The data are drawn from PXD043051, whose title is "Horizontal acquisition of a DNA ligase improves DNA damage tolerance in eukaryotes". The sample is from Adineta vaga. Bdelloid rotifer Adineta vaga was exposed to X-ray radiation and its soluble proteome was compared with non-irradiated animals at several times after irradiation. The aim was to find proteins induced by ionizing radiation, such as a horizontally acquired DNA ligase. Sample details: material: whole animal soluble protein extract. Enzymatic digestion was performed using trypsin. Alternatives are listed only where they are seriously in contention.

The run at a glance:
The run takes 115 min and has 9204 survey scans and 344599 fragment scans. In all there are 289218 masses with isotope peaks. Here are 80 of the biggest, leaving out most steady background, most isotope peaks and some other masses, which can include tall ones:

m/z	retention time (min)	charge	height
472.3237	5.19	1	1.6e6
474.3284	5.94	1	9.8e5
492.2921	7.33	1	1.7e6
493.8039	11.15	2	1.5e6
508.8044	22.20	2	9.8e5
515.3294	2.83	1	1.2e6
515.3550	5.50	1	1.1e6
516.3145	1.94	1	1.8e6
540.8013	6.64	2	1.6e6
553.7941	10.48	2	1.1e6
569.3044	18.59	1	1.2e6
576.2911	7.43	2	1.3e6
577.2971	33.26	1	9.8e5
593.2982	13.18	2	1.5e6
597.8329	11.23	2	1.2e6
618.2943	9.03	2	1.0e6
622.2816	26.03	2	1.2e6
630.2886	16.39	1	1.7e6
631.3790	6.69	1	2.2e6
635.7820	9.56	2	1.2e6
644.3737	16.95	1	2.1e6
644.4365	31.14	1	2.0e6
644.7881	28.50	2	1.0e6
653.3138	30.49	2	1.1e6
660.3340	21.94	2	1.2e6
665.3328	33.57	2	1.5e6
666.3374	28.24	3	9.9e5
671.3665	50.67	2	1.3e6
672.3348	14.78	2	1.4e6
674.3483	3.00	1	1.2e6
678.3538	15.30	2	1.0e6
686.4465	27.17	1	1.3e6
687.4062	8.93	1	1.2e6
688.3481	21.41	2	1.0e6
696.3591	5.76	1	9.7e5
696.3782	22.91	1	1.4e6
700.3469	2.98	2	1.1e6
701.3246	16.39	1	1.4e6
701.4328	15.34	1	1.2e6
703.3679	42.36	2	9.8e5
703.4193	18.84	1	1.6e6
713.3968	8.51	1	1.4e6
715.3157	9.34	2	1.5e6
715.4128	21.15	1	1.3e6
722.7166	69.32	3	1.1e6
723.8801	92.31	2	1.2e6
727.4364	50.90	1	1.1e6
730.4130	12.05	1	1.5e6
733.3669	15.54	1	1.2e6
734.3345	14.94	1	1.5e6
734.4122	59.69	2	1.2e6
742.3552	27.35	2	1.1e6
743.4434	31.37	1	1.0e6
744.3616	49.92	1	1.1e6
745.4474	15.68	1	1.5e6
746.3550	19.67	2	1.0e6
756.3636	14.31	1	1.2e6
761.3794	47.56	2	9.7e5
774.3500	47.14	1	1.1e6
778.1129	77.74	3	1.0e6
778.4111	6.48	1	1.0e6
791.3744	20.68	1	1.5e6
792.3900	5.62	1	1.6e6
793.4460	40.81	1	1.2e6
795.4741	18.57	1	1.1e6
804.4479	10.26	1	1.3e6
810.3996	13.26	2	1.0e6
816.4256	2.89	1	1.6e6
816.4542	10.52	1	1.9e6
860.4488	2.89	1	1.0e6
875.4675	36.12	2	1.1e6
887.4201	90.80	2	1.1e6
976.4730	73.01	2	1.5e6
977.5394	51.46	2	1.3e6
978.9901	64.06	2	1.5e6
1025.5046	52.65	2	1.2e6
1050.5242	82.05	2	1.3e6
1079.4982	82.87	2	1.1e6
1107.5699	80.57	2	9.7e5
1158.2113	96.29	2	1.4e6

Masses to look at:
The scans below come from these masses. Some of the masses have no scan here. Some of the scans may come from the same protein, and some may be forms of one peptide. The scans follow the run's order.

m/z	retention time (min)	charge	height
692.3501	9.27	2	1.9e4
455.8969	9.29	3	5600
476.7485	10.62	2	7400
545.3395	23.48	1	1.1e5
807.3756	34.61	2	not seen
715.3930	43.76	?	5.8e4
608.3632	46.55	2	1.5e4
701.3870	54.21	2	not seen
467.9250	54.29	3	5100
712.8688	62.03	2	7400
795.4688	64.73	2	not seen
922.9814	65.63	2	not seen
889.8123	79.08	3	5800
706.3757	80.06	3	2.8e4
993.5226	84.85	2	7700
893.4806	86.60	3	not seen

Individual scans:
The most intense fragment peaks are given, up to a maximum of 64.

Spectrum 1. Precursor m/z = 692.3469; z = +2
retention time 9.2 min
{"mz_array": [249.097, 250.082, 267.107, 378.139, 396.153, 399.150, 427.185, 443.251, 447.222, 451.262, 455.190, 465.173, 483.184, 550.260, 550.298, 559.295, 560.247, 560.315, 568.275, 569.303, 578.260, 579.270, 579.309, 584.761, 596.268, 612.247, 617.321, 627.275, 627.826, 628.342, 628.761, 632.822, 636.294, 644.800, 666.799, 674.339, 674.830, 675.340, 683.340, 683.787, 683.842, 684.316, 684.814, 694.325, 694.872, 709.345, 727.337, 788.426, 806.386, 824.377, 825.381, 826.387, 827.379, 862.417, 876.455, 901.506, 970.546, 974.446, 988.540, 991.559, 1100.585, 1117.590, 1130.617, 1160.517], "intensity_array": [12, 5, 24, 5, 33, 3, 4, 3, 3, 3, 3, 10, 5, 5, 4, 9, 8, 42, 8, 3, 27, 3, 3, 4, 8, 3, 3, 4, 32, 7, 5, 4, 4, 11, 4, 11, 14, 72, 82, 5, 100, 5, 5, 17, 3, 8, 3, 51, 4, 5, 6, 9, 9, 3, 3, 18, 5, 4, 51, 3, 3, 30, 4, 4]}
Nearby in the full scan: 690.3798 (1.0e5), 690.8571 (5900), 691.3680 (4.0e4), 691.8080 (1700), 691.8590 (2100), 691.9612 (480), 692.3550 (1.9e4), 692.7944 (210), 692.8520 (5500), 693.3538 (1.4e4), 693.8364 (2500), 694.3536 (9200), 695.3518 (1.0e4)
Matched peaks: 249.10: b2-H2O, 267.11: b2, 378.14: b3-H2O, 396.15: b3, 443.25: int(ESLL), 451.26: y7²⁺, 455.19: a4, 465.17: b4-H2O, 483.18: b4, 559.30: y9²⁺, 560.32: y4, 568.28: a5, 578.26: b5-H2O, 596.27: b5, 627.83: y10²⁺, 675.34: y5, 683.34: parent-H2O²⁺, 683.84: parent-NH3²⁺, 709.35: b6, 788.43: y6, 824.38: b7, 901.51: y7, 988.54: y8, 1117.59: y9
Candidate sequences:
#1 EHESLLDKQER | 0.99
From: Uncharacterized protein (XAT740_LOCUS4602, A0A813URS2, Adineta ricciae)

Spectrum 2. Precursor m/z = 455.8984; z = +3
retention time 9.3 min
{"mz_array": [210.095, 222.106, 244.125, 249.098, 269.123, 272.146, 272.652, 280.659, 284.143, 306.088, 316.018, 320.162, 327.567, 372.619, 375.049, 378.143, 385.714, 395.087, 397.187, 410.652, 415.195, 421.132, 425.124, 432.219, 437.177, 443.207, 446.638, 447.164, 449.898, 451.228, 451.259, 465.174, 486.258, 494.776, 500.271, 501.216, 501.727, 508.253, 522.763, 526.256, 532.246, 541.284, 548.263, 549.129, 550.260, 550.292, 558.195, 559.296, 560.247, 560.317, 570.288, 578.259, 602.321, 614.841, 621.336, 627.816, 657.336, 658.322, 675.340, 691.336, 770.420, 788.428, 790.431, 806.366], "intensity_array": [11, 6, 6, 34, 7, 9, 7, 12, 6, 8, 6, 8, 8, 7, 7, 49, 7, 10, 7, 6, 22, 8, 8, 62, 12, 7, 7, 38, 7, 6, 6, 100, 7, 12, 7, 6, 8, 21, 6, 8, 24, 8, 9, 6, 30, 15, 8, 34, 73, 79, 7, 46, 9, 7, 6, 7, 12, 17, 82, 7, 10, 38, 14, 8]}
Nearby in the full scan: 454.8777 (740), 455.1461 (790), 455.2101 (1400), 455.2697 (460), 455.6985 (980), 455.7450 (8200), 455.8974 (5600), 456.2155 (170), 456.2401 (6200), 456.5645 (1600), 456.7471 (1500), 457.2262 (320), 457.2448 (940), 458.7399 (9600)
Relative to scan 1, this peptide measures about 18.01 Da lighter. The peaks in common include scan 1's y4, y5, y6, y7²⁺, y9²⁺ and y10²⁺. Shifted by that mass: scan 1's b2 to 249.10, b3 to 378.14, b4 to 465.17, b5 to 578.26, b6 to 691.34.
Matched peaks: 249.10: b2, 272.15: y4-NH3²⁺, 280.66: y4²⁺, 378.14: b3, 385.71: y6-H2O²⁺, 415.20: y3-NH3, 432.22: y3, 437.18: a4, 447.16: b4-H2O, 449.90: parent-H2O³⁺, 451.26: y7²⁺, 465.17: b4, 486.26: y8-NH3²⁺, 494.78: y8²⁺, 522.76: b9-H2O²⁺, 550.26: a5, 550.29: y9-H2O²⁺, 559.30: y9²⁺, 560.25: b5-H2O, 560.32: y4, 578.26: b5, 627.82: y10²⁺, 657.34: y5-H2O, 658.32: y5-NH3, 675.34: y5, 691.34: b6, 770.42: y6-H2O, 788.43: y6, 806.37: b7
Candidate sequences:
#1 [Glu->pyro-Glu]-EHESLLDKQER | 0.85
#2 something else | 0.15
From: Uncharacterized protein (XAT740_LOCUS4602, A0A813URS2, Adineta ricciae)

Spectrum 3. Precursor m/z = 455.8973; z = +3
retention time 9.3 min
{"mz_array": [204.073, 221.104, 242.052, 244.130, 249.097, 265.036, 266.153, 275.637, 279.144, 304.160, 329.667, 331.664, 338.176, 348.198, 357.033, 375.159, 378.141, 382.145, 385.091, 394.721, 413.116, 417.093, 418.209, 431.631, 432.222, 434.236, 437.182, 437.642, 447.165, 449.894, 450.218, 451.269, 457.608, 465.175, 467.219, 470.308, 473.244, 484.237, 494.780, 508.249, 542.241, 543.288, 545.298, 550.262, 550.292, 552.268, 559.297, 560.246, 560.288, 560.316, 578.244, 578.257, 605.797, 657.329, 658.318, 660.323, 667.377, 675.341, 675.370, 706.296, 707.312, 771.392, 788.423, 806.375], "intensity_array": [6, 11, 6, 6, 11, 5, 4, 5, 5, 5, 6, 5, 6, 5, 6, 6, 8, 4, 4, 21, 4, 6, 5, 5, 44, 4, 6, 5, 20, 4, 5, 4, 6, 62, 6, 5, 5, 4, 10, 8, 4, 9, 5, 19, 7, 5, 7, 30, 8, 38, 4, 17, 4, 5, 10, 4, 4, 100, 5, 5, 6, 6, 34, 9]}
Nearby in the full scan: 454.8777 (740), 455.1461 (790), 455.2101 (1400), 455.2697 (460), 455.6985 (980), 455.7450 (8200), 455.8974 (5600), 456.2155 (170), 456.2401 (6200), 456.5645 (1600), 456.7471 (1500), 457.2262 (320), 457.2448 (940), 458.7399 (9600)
The same precursor as scan 2 and at about the same time. Recurring here: that scan's b5, b7, y3, y4, y5, y6, y8²⁺ and y9²⁺.
Matched peaks: 221.10: a2, 244.13: int(DK), 249.10: b2, 304.16: y2, 329.67: y5-NH3²⁺, 338.18: y5²⁺, 378.14: b3, 394.72: y6²⁺, 432.22: y3, 437.18: a4, 447.17: b4-H2O, 449.89: parent-H2O³⁺, 450.22: parent-NH3³⁺, 465.18: b4, 494.78: y8²⁺, 543.29: y4-NH3, 550.26: a5, 550.29: y9-H2O²⁺, 559.30: y9²⁺, 560.25: b5-H2O, 560.32: y4, 578.26: b5, 657.33: y5-H2O, 658.32: y5-NH3, 675.34: y5, 771.39: y6-NH3, 788.42: y6, 806.38: b7
Candidate sequences:
#1 [Glu->pyro-Glu]-EHESLLDKQER | 0.70
#2 something else | 0.30
From: Uncharacterized protein (XAT740_LOCUS4602, A0A813URS2, Adineta ricciae), if the peptide is right

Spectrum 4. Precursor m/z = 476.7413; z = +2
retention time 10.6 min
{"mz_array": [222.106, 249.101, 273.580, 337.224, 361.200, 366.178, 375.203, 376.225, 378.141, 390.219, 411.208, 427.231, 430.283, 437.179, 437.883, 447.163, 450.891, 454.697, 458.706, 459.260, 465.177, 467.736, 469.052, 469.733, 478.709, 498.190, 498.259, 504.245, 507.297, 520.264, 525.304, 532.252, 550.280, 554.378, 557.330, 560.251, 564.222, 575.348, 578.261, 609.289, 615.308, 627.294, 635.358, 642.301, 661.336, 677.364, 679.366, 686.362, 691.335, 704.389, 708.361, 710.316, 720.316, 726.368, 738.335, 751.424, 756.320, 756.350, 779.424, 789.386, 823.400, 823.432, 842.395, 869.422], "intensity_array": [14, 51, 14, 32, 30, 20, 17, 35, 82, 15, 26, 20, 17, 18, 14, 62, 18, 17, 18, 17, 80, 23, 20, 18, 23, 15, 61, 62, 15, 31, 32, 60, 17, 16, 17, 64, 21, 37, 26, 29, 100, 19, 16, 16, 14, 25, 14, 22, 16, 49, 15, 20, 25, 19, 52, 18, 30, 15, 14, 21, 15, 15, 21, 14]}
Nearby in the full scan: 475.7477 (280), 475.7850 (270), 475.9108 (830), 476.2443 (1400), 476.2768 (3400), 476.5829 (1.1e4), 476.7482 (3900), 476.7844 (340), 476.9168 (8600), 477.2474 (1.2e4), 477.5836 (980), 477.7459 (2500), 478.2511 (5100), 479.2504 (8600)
Against scan 2, the neutral mass is about 413.21 Da lighter. Shared peaks include that scan's b2, b3, b4 and b5.
Matched peaks: 249.10: b2, 378.14: b3, 437.18: a4, 447.16: b4-H2O, 465.18: b4, 467.74: parent-H2O²⁺, 557.33: y5-H2O, 560.25: b5-H2O, 575.35: y5, 578.26: b5, 704.39: y6, 823.43: y7-H2O
Candidate sequences:
#1 [Glu->pyro-Glu]-EHESLLDK | 0.60
#2 something else | 0.40
From: Uncharacterized protein (XAT740_LOCUS4602, A0A813URS2, Adineta ricciae), if the peptide is right

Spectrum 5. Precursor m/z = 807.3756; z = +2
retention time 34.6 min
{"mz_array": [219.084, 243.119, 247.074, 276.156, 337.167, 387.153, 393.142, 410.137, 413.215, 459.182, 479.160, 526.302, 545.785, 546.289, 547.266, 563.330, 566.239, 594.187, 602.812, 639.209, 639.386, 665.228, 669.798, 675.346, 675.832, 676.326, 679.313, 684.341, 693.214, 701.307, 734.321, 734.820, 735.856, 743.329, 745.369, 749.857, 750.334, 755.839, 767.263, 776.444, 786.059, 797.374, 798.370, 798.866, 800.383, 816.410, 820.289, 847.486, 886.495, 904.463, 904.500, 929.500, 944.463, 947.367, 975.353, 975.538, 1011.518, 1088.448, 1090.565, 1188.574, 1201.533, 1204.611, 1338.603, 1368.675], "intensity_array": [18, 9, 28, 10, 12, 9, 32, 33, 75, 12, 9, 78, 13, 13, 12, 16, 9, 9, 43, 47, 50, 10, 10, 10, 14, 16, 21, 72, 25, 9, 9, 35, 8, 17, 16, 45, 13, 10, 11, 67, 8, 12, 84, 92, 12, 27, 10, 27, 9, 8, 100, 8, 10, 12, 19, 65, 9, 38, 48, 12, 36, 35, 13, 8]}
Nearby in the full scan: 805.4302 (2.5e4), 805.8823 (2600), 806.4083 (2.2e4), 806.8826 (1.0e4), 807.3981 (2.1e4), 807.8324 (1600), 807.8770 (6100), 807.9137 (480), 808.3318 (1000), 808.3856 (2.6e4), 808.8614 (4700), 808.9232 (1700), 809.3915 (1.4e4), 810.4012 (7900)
Matched peaks: none
Candidate sequences: no confident match

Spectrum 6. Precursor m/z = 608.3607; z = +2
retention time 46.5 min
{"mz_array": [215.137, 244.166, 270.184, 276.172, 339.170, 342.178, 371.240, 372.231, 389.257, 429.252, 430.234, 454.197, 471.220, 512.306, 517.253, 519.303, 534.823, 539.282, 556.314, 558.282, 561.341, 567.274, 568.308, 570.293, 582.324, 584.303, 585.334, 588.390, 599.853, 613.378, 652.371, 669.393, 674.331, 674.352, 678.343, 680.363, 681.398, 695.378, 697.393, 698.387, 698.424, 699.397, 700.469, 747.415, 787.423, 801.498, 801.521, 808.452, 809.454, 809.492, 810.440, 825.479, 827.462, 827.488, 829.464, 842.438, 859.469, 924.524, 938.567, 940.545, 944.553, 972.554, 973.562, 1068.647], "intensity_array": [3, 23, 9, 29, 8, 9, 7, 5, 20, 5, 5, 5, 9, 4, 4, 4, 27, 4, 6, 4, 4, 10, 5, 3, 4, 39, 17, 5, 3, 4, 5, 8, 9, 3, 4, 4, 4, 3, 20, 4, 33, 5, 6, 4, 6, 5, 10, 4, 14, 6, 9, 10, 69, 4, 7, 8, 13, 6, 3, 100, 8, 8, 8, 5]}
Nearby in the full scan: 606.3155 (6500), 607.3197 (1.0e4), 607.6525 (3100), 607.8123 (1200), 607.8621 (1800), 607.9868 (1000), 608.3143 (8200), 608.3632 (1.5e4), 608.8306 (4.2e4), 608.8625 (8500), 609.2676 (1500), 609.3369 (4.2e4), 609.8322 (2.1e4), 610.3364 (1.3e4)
Matched peaks: 244.17: y2, 276.17: b2, 342.18: int(INN), 371.24: b3-H2O, 372.23: b3-NH3, 389.26: b3, 430.23: b7²⁺, 471.22: int(EINN), 534.82: y9²⁺, 568.31: y5-NH3, 585.33: y5, 599.85: parent-NH3²⁺, 613.38: b5-H2O, 681.40: y6-NH3, 698.42: y6, 809.45: y7-H2O, 810.44: y7-NH3, 827.46: y7, 842.44: b7-NH3, 859.47: b7, 940.55: y8, 944.55: a8, 972.55: b8, 973.56: b8 iso1, 1068.65: y9
Candidate sequences:
#1 FKLEINNLPK | 0.70
#2 FKLELNNLPK | 0.30
Mass alone cannot separate the I and L versions.
From: tRNA (uracil(54)-C(5))-methyltransferase (EDS130_LOCUS16884, A0A814JJJ0, Adineta ricciae)

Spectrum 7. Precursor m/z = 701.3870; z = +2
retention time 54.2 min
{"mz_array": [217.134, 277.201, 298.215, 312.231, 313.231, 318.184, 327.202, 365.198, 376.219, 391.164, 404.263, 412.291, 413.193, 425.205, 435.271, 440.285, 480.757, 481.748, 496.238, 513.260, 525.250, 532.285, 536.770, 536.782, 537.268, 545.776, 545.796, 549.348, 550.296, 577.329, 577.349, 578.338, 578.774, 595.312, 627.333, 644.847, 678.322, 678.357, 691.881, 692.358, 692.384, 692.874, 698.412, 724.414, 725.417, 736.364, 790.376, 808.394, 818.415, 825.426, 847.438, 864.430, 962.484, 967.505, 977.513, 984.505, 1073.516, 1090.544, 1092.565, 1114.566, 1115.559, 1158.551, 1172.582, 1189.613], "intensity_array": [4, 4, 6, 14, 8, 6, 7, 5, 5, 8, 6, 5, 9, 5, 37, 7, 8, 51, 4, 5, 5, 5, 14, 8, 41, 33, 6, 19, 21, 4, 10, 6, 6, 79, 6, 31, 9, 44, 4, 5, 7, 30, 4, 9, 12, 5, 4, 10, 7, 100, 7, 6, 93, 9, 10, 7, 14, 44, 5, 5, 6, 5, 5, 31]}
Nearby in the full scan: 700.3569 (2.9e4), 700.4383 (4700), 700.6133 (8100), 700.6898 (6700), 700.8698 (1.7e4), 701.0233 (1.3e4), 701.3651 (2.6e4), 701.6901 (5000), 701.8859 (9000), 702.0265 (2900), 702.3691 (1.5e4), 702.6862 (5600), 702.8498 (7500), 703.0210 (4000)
Matched peaks: 312.23: b3, 327.20: int(VVQ), 391.16: int(FQD), 412.29: a4, 413.19: int(QHF), 435.27: y3, 440.29: b4, 481.75: y7²⁺, 532.29: y4-H2O, 536.77: y8-H2O²⁺, 537.27: y8-NH3²⁺, 545.78: y8²⁺, 549.35: a5, 550.30: y4, 577.35: b5, 595.31: y9²⁺, 644.85: y10²⁺, 678.36: y5, 692.38: parent-H2O²⁺, 692.87: parent-NH3²⁺, 724.41: b6, 808.39: y6-NH3, 825.43: y6, 962.48: y7, 967.51: b8, 1073.52: y8-NH3, 1090.54: y8, 1114.57: b9, 1172.58: y9-NH3, 1189.61: y9
Candidate sequences:
#1 LVVQHFQDFIR | 0.99
From: tRNA (uracil(54)-C(5))-methyltransferase (EDS130_LOCUS16884, A0A814JJJ0, Adineta ricciae)

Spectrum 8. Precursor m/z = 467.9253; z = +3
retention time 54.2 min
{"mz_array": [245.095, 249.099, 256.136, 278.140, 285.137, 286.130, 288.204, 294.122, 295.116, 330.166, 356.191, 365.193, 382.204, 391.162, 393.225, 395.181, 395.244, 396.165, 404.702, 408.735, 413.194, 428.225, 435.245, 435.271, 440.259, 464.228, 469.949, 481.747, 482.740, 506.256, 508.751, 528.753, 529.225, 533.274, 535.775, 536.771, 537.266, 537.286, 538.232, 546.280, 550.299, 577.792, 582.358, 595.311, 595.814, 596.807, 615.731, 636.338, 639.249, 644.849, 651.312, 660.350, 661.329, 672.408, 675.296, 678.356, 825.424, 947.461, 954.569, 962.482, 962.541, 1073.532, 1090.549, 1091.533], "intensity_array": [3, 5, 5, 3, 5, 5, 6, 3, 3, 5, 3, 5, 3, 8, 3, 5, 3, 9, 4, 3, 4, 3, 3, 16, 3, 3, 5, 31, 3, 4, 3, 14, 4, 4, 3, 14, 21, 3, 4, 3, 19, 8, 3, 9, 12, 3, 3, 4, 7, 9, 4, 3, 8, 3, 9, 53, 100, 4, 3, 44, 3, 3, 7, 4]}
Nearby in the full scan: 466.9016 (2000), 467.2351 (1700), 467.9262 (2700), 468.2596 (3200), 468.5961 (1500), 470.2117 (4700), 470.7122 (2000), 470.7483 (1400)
Same neutral mass as scan 7, at another charge and at about the same time. Shared peaks include that scan's y4, y5, y6, y7, y7²⁺, y8, y9²⁺ and y10²⁺.
Matched peaks: 285.14: int(HF), 288.20: y2, 365.19: int(VQH), 391.16: int(FQD), 404.70: y6-NH3²⁺, 413.19: int(QHF), 435.27: y3, 481.75: y7²⁺, 533.27: y4-NH3, 536.77: y8-H2O²⁺, 537.27: y8-NH3²⁺, 538.23: int(FQDF), 550.30: y4, 595.31: y9²⁺, 595.81: y9²⁺ iso1, 636.34: y10-NH3²⁺, 644.85: y10²⁺, 660.35: y5-H2O, 661.33: y5-NH3, 678.36: y5, 825.42: y6, 962.48: y7, 1073.53: y8-NH3, 1090.55: y8
Candidate sequences:
#1 LVVQHFQDFIR | 0.99
From: tRNA (uracil(54)-C(5))-methyltransferase (EDS130_LOCUS16884, A0A814JJJ0, Adineta ricciae)

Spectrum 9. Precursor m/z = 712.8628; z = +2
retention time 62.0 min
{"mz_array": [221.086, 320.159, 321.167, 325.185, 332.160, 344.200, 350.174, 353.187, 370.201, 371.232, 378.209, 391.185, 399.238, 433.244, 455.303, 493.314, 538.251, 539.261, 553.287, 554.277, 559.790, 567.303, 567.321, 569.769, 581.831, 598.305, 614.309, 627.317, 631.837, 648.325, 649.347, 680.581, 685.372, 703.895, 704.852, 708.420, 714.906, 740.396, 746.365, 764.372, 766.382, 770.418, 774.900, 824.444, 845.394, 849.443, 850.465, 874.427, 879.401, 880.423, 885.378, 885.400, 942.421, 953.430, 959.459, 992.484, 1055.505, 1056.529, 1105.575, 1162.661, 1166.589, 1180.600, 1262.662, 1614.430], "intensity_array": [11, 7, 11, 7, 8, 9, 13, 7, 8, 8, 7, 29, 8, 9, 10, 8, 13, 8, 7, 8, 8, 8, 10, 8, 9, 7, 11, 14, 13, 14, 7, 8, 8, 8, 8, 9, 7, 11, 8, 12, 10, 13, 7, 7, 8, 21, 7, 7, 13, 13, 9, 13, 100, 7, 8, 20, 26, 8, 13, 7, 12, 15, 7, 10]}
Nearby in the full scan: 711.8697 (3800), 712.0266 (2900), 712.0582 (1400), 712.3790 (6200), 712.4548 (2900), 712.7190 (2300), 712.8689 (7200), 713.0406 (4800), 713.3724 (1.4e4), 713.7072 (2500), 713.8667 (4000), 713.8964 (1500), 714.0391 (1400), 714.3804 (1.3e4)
Matched peaks: 320.16: b3, 433.24: b4, 553.29: y9²⁺, 627.32: y5, 746.37: y6-H2O, 764.37: y6, 879.40: y7, 992.48: y8, 1105.58: y9
Candidate sequences:
#1 YGVILDHFGFEK | 0.90
From: Fe2OG dioxygenase domain-containing protein (XAT740_LOCUS7934, A0A813ZH02, Adineta ricciae)

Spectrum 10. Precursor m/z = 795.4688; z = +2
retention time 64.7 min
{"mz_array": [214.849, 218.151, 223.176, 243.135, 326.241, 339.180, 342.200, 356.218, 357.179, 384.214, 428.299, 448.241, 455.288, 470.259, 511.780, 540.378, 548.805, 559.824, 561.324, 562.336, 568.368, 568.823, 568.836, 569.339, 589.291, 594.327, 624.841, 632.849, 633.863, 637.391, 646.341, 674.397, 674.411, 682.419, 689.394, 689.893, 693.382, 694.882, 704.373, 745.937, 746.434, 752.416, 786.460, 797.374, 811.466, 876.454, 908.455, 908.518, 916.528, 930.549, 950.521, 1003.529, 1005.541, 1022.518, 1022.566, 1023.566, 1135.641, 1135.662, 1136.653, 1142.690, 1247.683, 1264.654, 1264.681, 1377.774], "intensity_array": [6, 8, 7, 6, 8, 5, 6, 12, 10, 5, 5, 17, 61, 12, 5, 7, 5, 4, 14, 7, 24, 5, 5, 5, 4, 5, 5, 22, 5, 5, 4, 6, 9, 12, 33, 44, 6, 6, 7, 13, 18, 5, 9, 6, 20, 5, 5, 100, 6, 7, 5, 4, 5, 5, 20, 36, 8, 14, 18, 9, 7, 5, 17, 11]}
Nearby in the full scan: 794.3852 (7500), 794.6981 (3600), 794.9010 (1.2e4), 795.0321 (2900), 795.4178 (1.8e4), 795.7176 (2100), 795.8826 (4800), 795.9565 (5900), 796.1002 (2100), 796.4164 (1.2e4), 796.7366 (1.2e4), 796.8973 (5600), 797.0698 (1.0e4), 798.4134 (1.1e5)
Matched peaks: 218.15: y2, 243.14: int(IE), 326.24: b3, 356.22: int(IIE), 357.18: int(ELN), 448.24: y4, 455.29: b4, 470.26: int(IELN), 511.78: y9²⁺, 540.38: a5, 559.82: y10-NH3²⁺, 561.32: y5, 562.34: int(PHLLT), 568.37: b5, 632.85: y11²⁺, 674.41: y6, 682.42: b6, 689.39: y12²⁺, 689.89: y12²⁺ iso1, 745.94: y13²⁺, 746.43: y13²⁺ iso1, 786.46: parent-H2O²⁺, 811.47: y7, 908.52: y8, 916.53: b8, 1005.54: y9-NH3, 1022.57: y9, 1135.64: y10, 1142.69: b10, 1247.68: y11-NH3, 1264.68: y11, 1377.77: y12
Candidate sequences:
#1 VIIELNPHLLTEAK | 0.99
From: Amidase domain-containing protein (EDS130_LOCUS12868, A0A814DXA1, Adineta ricciae)

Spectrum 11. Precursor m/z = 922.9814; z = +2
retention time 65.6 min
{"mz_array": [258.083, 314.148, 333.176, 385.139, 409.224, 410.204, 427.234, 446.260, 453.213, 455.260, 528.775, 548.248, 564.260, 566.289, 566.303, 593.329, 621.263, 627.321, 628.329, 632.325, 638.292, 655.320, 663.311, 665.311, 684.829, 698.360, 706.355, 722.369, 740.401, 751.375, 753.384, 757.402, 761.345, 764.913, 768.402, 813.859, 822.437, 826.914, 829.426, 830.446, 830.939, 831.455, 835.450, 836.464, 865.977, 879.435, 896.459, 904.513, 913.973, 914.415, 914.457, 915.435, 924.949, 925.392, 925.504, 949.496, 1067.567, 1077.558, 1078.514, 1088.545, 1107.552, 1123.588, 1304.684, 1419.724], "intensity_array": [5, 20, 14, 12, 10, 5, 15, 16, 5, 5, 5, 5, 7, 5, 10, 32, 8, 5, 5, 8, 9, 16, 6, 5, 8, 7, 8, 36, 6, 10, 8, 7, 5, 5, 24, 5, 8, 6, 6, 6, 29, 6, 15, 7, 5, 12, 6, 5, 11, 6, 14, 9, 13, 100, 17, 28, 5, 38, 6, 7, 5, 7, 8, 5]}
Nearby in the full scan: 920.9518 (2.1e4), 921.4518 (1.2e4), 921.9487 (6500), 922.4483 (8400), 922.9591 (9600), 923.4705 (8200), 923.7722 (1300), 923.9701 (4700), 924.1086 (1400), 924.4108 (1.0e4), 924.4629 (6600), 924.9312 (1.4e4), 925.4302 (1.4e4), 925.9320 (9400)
Matched peaks: none
Candidate sequences: unidentified

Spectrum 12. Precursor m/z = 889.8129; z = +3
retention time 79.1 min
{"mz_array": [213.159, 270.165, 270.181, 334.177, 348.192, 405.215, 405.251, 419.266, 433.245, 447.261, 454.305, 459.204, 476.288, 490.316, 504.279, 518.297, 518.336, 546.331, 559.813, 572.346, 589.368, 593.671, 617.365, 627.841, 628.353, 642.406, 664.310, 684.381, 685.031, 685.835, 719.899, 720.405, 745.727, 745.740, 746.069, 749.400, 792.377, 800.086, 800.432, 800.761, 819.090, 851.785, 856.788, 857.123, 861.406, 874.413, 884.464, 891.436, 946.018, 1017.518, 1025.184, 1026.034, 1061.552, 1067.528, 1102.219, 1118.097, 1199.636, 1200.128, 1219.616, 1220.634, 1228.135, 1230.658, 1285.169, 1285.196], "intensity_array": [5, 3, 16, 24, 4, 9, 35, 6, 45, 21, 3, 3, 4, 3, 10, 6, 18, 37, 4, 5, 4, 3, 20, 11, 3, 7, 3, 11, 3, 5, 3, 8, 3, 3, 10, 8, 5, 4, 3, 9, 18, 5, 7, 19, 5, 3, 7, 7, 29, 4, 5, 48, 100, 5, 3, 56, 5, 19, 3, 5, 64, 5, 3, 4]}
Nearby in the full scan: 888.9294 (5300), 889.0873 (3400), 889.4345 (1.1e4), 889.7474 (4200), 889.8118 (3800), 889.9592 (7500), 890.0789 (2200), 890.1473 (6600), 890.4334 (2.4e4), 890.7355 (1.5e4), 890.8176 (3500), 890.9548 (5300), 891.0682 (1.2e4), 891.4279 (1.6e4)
Matched peaks: 213.16: b2, 270.18: b3, 405.25: a4, 433.25: b4, 518.34: a5, 546.33: b5, 589.37: a6, 617.37: b6, 627.84: y10²⁺, 642.41: y5, 874.41: b8-NH3, 891.44: b8, 1220.63: b11-H2O
Candidate sequences:
#1 VLGYIAC[Carbamidomethyl]NPHLATHNFVDLTRPR picked at isotope +3 | 0.80
#2 something else | 0.20
From: tRNA (uracil(54)-C(5))-methyltransferase (EDS130_LOCUS16884, A0A814JJJ0, Adineta ricciae), if the peptide is right

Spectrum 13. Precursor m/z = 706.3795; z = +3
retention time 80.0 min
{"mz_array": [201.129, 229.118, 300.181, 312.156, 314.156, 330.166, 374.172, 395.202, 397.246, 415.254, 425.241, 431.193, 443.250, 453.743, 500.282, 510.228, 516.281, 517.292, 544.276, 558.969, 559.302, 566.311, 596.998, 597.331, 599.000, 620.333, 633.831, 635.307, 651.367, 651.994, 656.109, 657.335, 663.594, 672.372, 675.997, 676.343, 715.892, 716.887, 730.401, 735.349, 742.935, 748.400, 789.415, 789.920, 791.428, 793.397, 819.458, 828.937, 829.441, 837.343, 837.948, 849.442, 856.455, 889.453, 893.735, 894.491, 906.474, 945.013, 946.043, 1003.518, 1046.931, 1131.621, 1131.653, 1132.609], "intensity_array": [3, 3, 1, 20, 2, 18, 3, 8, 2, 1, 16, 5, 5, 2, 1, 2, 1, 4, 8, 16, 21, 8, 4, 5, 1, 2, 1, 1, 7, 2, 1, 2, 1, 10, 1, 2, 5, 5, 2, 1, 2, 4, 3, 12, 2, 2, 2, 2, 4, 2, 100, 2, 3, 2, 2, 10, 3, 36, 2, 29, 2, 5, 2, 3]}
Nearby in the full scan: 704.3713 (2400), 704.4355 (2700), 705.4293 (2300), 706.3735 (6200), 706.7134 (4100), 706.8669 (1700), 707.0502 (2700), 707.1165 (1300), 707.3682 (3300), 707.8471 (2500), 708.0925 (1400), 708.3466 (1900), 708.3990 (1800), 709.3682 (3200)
Matched peaks: 229.12: b2, 312.16: b3-H2O, 330.17: b3, 395.20: y3, 397.25: int(SPIV), 415.25: a4, 425.24: b4-H2O, 443.25: b4, 453.74: y8²⁺, 510.23: y4, 544.28: int(PFE[Methyl]GV), 566.31: y10²⁺, 597.33: b11-H2O²⁺, 672.37: int(PFE[Methyl]GVK), 715.89: y13²⁺, 789.42: y14²⁺, 828.94: y15-H2O²⁺, 829.44: y15-NH3²⁺, 837.95: y15²⁺, 889.45: y8-NH3, 894.49: y16²⁺, 906.47: y8, 945.01: y17²⁺, 1003.52: y9, 1131.62: y10
Candidate sequences:
#1 DITIPFE[Methyl]GVKPSPIVDGYR | 0.50
#2 something else | 0.50
From: tRNA (uracil(54)-C(5))-methyltransferase (EDS130_LOCUS16884, A0A814JJJ0, Adineta ricciae), if the peptide is right

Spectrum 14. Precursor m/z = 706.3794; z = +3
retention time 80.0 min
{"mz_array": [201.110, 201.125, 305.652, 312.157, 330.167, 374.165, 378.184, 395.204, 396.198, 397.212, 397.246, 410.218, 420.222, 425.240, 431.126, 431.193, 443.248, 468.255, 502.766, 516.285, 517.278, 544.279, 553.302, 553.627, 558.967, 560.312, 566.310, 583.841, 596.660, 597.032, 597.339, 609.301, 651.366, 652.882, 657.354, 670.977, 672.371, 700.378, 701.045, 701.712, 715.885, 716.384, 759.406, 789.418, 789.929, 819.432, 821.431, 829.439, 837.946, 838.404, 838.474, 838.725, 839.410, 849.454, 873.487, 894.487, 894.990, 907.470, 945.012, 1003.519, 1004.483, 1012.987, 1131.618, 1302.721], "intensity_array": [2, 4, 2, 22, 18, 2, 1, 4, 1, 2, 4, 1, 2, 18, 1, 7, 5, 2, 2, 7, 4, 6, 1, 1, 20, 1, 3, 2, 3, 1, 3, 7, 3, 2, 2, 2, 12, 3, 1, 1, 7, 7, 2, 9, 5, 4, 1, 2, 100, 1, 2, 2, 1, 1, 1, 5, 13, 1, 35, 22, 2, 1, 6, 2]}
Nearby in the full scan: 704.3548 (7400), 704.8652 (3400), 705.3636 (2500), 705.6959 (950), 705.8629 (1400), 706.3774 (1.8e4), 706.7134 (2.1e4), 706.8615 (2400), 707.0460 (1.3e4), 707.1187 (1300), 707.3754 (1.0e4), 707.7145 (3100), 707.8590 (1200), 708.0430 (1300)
Matched peaks: 201.13: a2, 312.16: b3-H2O, 330.17: b3, 395.20: y3, 397.25: int(SPIV), 410.22: y7²⁺, 425.24: b4-H2O, 443.25: b4, 544.28: int(PFE[Methyl]GV), 566.31: y10²⁺, 596.66: y16³⁺, 597.34: b11-H2O²⁺, 609.30: y5, 672.37: int(PFE[Methyl]GVK), 700.38: parent-H2O³⁺, 715.89: y13²⁺, 716.38: y13²⁺ iso1, 789.42: y14²⁺, 819.43: y7, 829.44: y15-NH3²⁺, 837.95: y15²⁺, 894.49: y16²⁺, 945.01: y17²⁺, 1003.52: y9, 1131.62: y10
Candidate sequences:
#1 DITIPFE[Methyl]GVKPSPIVDGYR | 0.60
#2 something else | 0.40
From: tRNA (uracil(54)-C(5))-methyltransferase (EDS130_LOCUS16884, A0A814JJJ0, Adineta ricciae), if the peptide is right

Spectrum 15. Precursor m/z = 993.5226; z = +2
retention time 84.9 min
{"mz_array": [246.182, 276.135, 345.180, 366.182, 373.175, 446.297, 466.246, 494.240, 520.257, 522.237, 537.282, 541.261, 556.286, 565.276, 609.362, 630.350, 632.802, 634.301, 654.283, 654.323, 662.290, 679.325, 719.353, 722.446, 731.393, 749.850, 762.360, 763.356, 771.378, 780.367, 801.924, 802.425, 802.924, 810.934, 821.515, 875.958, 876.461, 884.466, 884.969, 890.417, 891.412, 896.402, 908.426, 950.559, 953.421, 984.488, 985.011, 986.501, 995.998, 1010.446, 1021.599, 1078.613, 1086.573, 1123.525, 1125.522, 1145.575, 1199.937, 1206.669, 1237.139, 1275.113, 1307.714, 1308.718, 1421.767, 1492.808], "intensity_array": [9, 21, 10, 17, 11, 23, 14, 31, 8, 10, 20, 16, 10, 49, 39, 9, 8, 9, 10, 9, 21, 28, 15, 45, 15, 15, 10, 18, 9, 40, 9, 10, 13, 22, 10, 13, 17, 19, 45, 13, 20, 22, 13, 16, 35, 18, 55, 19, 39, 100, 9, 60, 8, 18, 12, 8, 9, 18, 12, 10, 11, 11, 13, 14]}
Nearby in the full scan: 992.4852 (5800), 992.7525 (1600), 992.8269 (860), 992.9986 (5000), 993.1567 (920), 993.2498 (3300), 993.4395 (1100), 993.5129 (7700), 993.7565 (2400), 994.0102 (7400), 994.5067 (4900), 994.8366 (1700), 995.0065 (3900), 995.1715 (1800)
Matched peaks: 246.18: y2, 276.14: int(FQ), 366.18: b3, 446.30: y4, 466.25: a4, 494.24: b4, 537.28: a5, 565.28: b5, 609.36: y5, 662.29: b6-NH3, 679.33: b6, 722.45: y6, 762.36: b7-H2O, 780.37: b7, 801.92: y15-H2O²⁺, 802.43: y15-NH3²⁺, 802.92: y15-NH3²⁺ iso1, 810.93: y15²⁺, 821.52: y7, 875.96: y16-NH3²⁺, 876.46: y16-NH3²⁺ iso1, 884.47: y16²⁺, 890.42: b8-H2O, 891.41: b8-NH3, 908.43: b8, 950.56: y8, 985.01: parent-NH3²⁺, 1021.60: y9, 1078.61: y10, 1206.67: y11, 1307.71: y12, 1308.72: y12 iso1, 1421.77: y13, 1492.81: y14
Candidate sequences:
#1 AFFQANTQGAEVLYSLVK | 0.99
From: tRNA (uracil(54)-C(5))-methyltransferase (EDS130_LOCUS16884, A0A814JJJ0, Adineta ricciae)

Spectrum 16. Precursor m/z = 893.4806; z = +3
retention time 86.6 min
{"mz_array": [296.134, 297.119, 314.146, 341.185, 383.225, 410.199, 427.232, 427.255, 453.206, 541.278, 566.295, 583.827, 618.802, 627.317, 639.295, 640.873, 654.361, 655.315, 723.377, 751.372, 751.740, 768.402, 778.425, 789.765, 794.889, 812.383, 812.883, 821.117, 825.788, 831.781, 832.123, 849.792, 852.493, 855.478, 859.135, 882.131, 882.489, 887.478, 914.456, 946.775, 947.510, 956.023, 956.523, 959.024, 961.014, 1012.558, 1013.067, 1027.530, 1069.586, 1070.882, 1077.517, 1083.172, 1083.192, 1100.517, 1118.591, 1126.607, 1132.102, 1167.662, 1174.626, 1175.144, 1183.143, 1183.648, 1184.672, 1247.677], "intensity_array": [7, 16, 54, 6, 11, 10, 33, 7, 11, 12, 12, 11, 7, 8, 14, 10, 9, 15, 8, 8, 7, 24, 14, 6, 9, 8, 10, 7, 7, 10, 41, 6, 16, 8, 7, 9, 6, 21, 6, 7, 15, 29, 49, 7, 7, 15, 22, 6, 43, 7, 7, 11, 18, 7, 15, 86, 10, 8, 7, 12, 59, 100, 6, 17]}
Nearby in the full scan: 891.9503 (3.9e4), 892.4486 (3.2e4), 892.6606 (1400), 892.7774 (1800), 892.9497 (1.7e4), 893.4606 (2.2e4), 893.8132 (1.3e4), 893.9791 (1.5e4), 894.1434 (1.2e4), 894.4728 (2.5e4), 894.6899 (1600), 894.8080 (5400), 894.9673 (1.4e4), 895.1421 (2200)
Matched peaks: 296.13: b3-H2O, 297.12: b3-NH3, 314.15: b3, 410.20: b4-NH3, 427.23: b4, 541.28: b5, 583.83: y10²⁺, 627.32: a6, 655.32: b6, 751.37: b7-NH3, 768.40: b7, 852.49: y7, 887.48: parent-H2O³⁺, 947.51: y16-NH3²⁺, 956.02: y16²⁺, 956.52: y16²⁺ iso1, 1012.56: y17²⁺, 1013.07: y17²⁺ iso1, 1069.59: y18²⁺, 1126.61: y19²⁺, 1174.63: y20-NH3²⁺, 1183.14: y20²⁺, 1183.65: y20²⁺ iso1
Candidate sequences:
#1 NAQLNNINNIE[Methyl]FIADKIENVIHK | 0.20
#2 NAQLNNINNIEFIAD[Methyl]KIENVIHK | 0.10
#3 something else | 0.70
These differ only in where the modification sits.
From: tRNA (uracil(54)-C(5))-methyltransferase (EDS130_LOCUS16884, A0A814JJJ0, Adineta ricciae), if the peptide is right

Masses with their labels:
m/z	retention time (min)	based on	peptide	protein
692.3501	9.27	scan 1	EHESLLDKQER	Uncharacterized protein (A0A813URS2)
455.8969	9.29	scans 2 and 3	[Glu->pyro-Glu]-EHESLLDKQER	Uncharacterized protein (A0A813URS2)
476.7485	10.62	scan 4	[Glu->pyro-Glu]-EHESLLDK (uncertain)	Uncharacterized protein (A0A813URS2), if the peptide is right
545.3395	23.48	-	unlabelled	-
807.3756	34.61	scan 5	unlabelled	-
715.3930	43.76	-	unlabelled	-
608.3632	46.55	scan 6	FKLEINNLPK (I or L uncertain)	tRNA (uracil(54)-C(5))-methyltransferase (A0A814JJJ0)
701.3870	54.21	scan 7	LVVQHFQDFIR	tRNA (uracil(54)-C(5))-methyltransferase (A0A814JJJ0)
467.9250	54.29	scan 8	LVVQHFQDFIR	tRNA (uracil(54)-C(5))-methyltransferase (A0A814JJJ0)
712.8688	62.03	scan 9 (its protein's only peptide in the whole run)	YGVILDHFGFEK	Fe2OG dioxygenase domain-containing protein (A0A813ZH02) (rests on one peptide)
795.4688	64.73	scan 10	VIIELNPHLLTEAK	Amidase domain-containing protein (A0A814DXA1)
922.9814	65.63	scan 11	unlabelled	-
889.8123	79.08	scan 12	VLGYIAC[Carbamidomethyl]NPHLATHNFVDLTRPR picked at isotope +3 (uncertain)	tRNA (uracil(54)-C(5))-methyltransferase (A0A814JJJ0), if the peptide is right
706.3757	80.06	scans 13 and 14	DITIPFE[Methyl]GVKPSPIVDGYR (uncertain)	tRNA (uracil(54)-C(5))-methyltransferase (A0A814JJJ0), if the peptide is right
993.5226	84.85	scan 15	AFFQANTQGAEVLYSLVK	tRNA (uracil(54)-C(5))-methyltransferase (A0A814JJJ0)
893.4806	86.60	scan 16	NAQLNNINNIE[Methyl]FIADKIENVIHK (only a guess)	tRNA (uracil(54)-C(5))-methyltransferase (A0A814JJJ0), if the peptide is right

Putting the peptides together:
- Scans 6, 7, 8 and 15: 3 peptides of tRNA (uracil(54)-C(5))-methyltransferase (EDS130_LOCUS16884, A0A814JJJ0, Adineta ricciae). These scans cover residues 39-48, 254-264 and 373-390 of its 553 residues. Scans 12, 13, 14 and 16 may belong here too.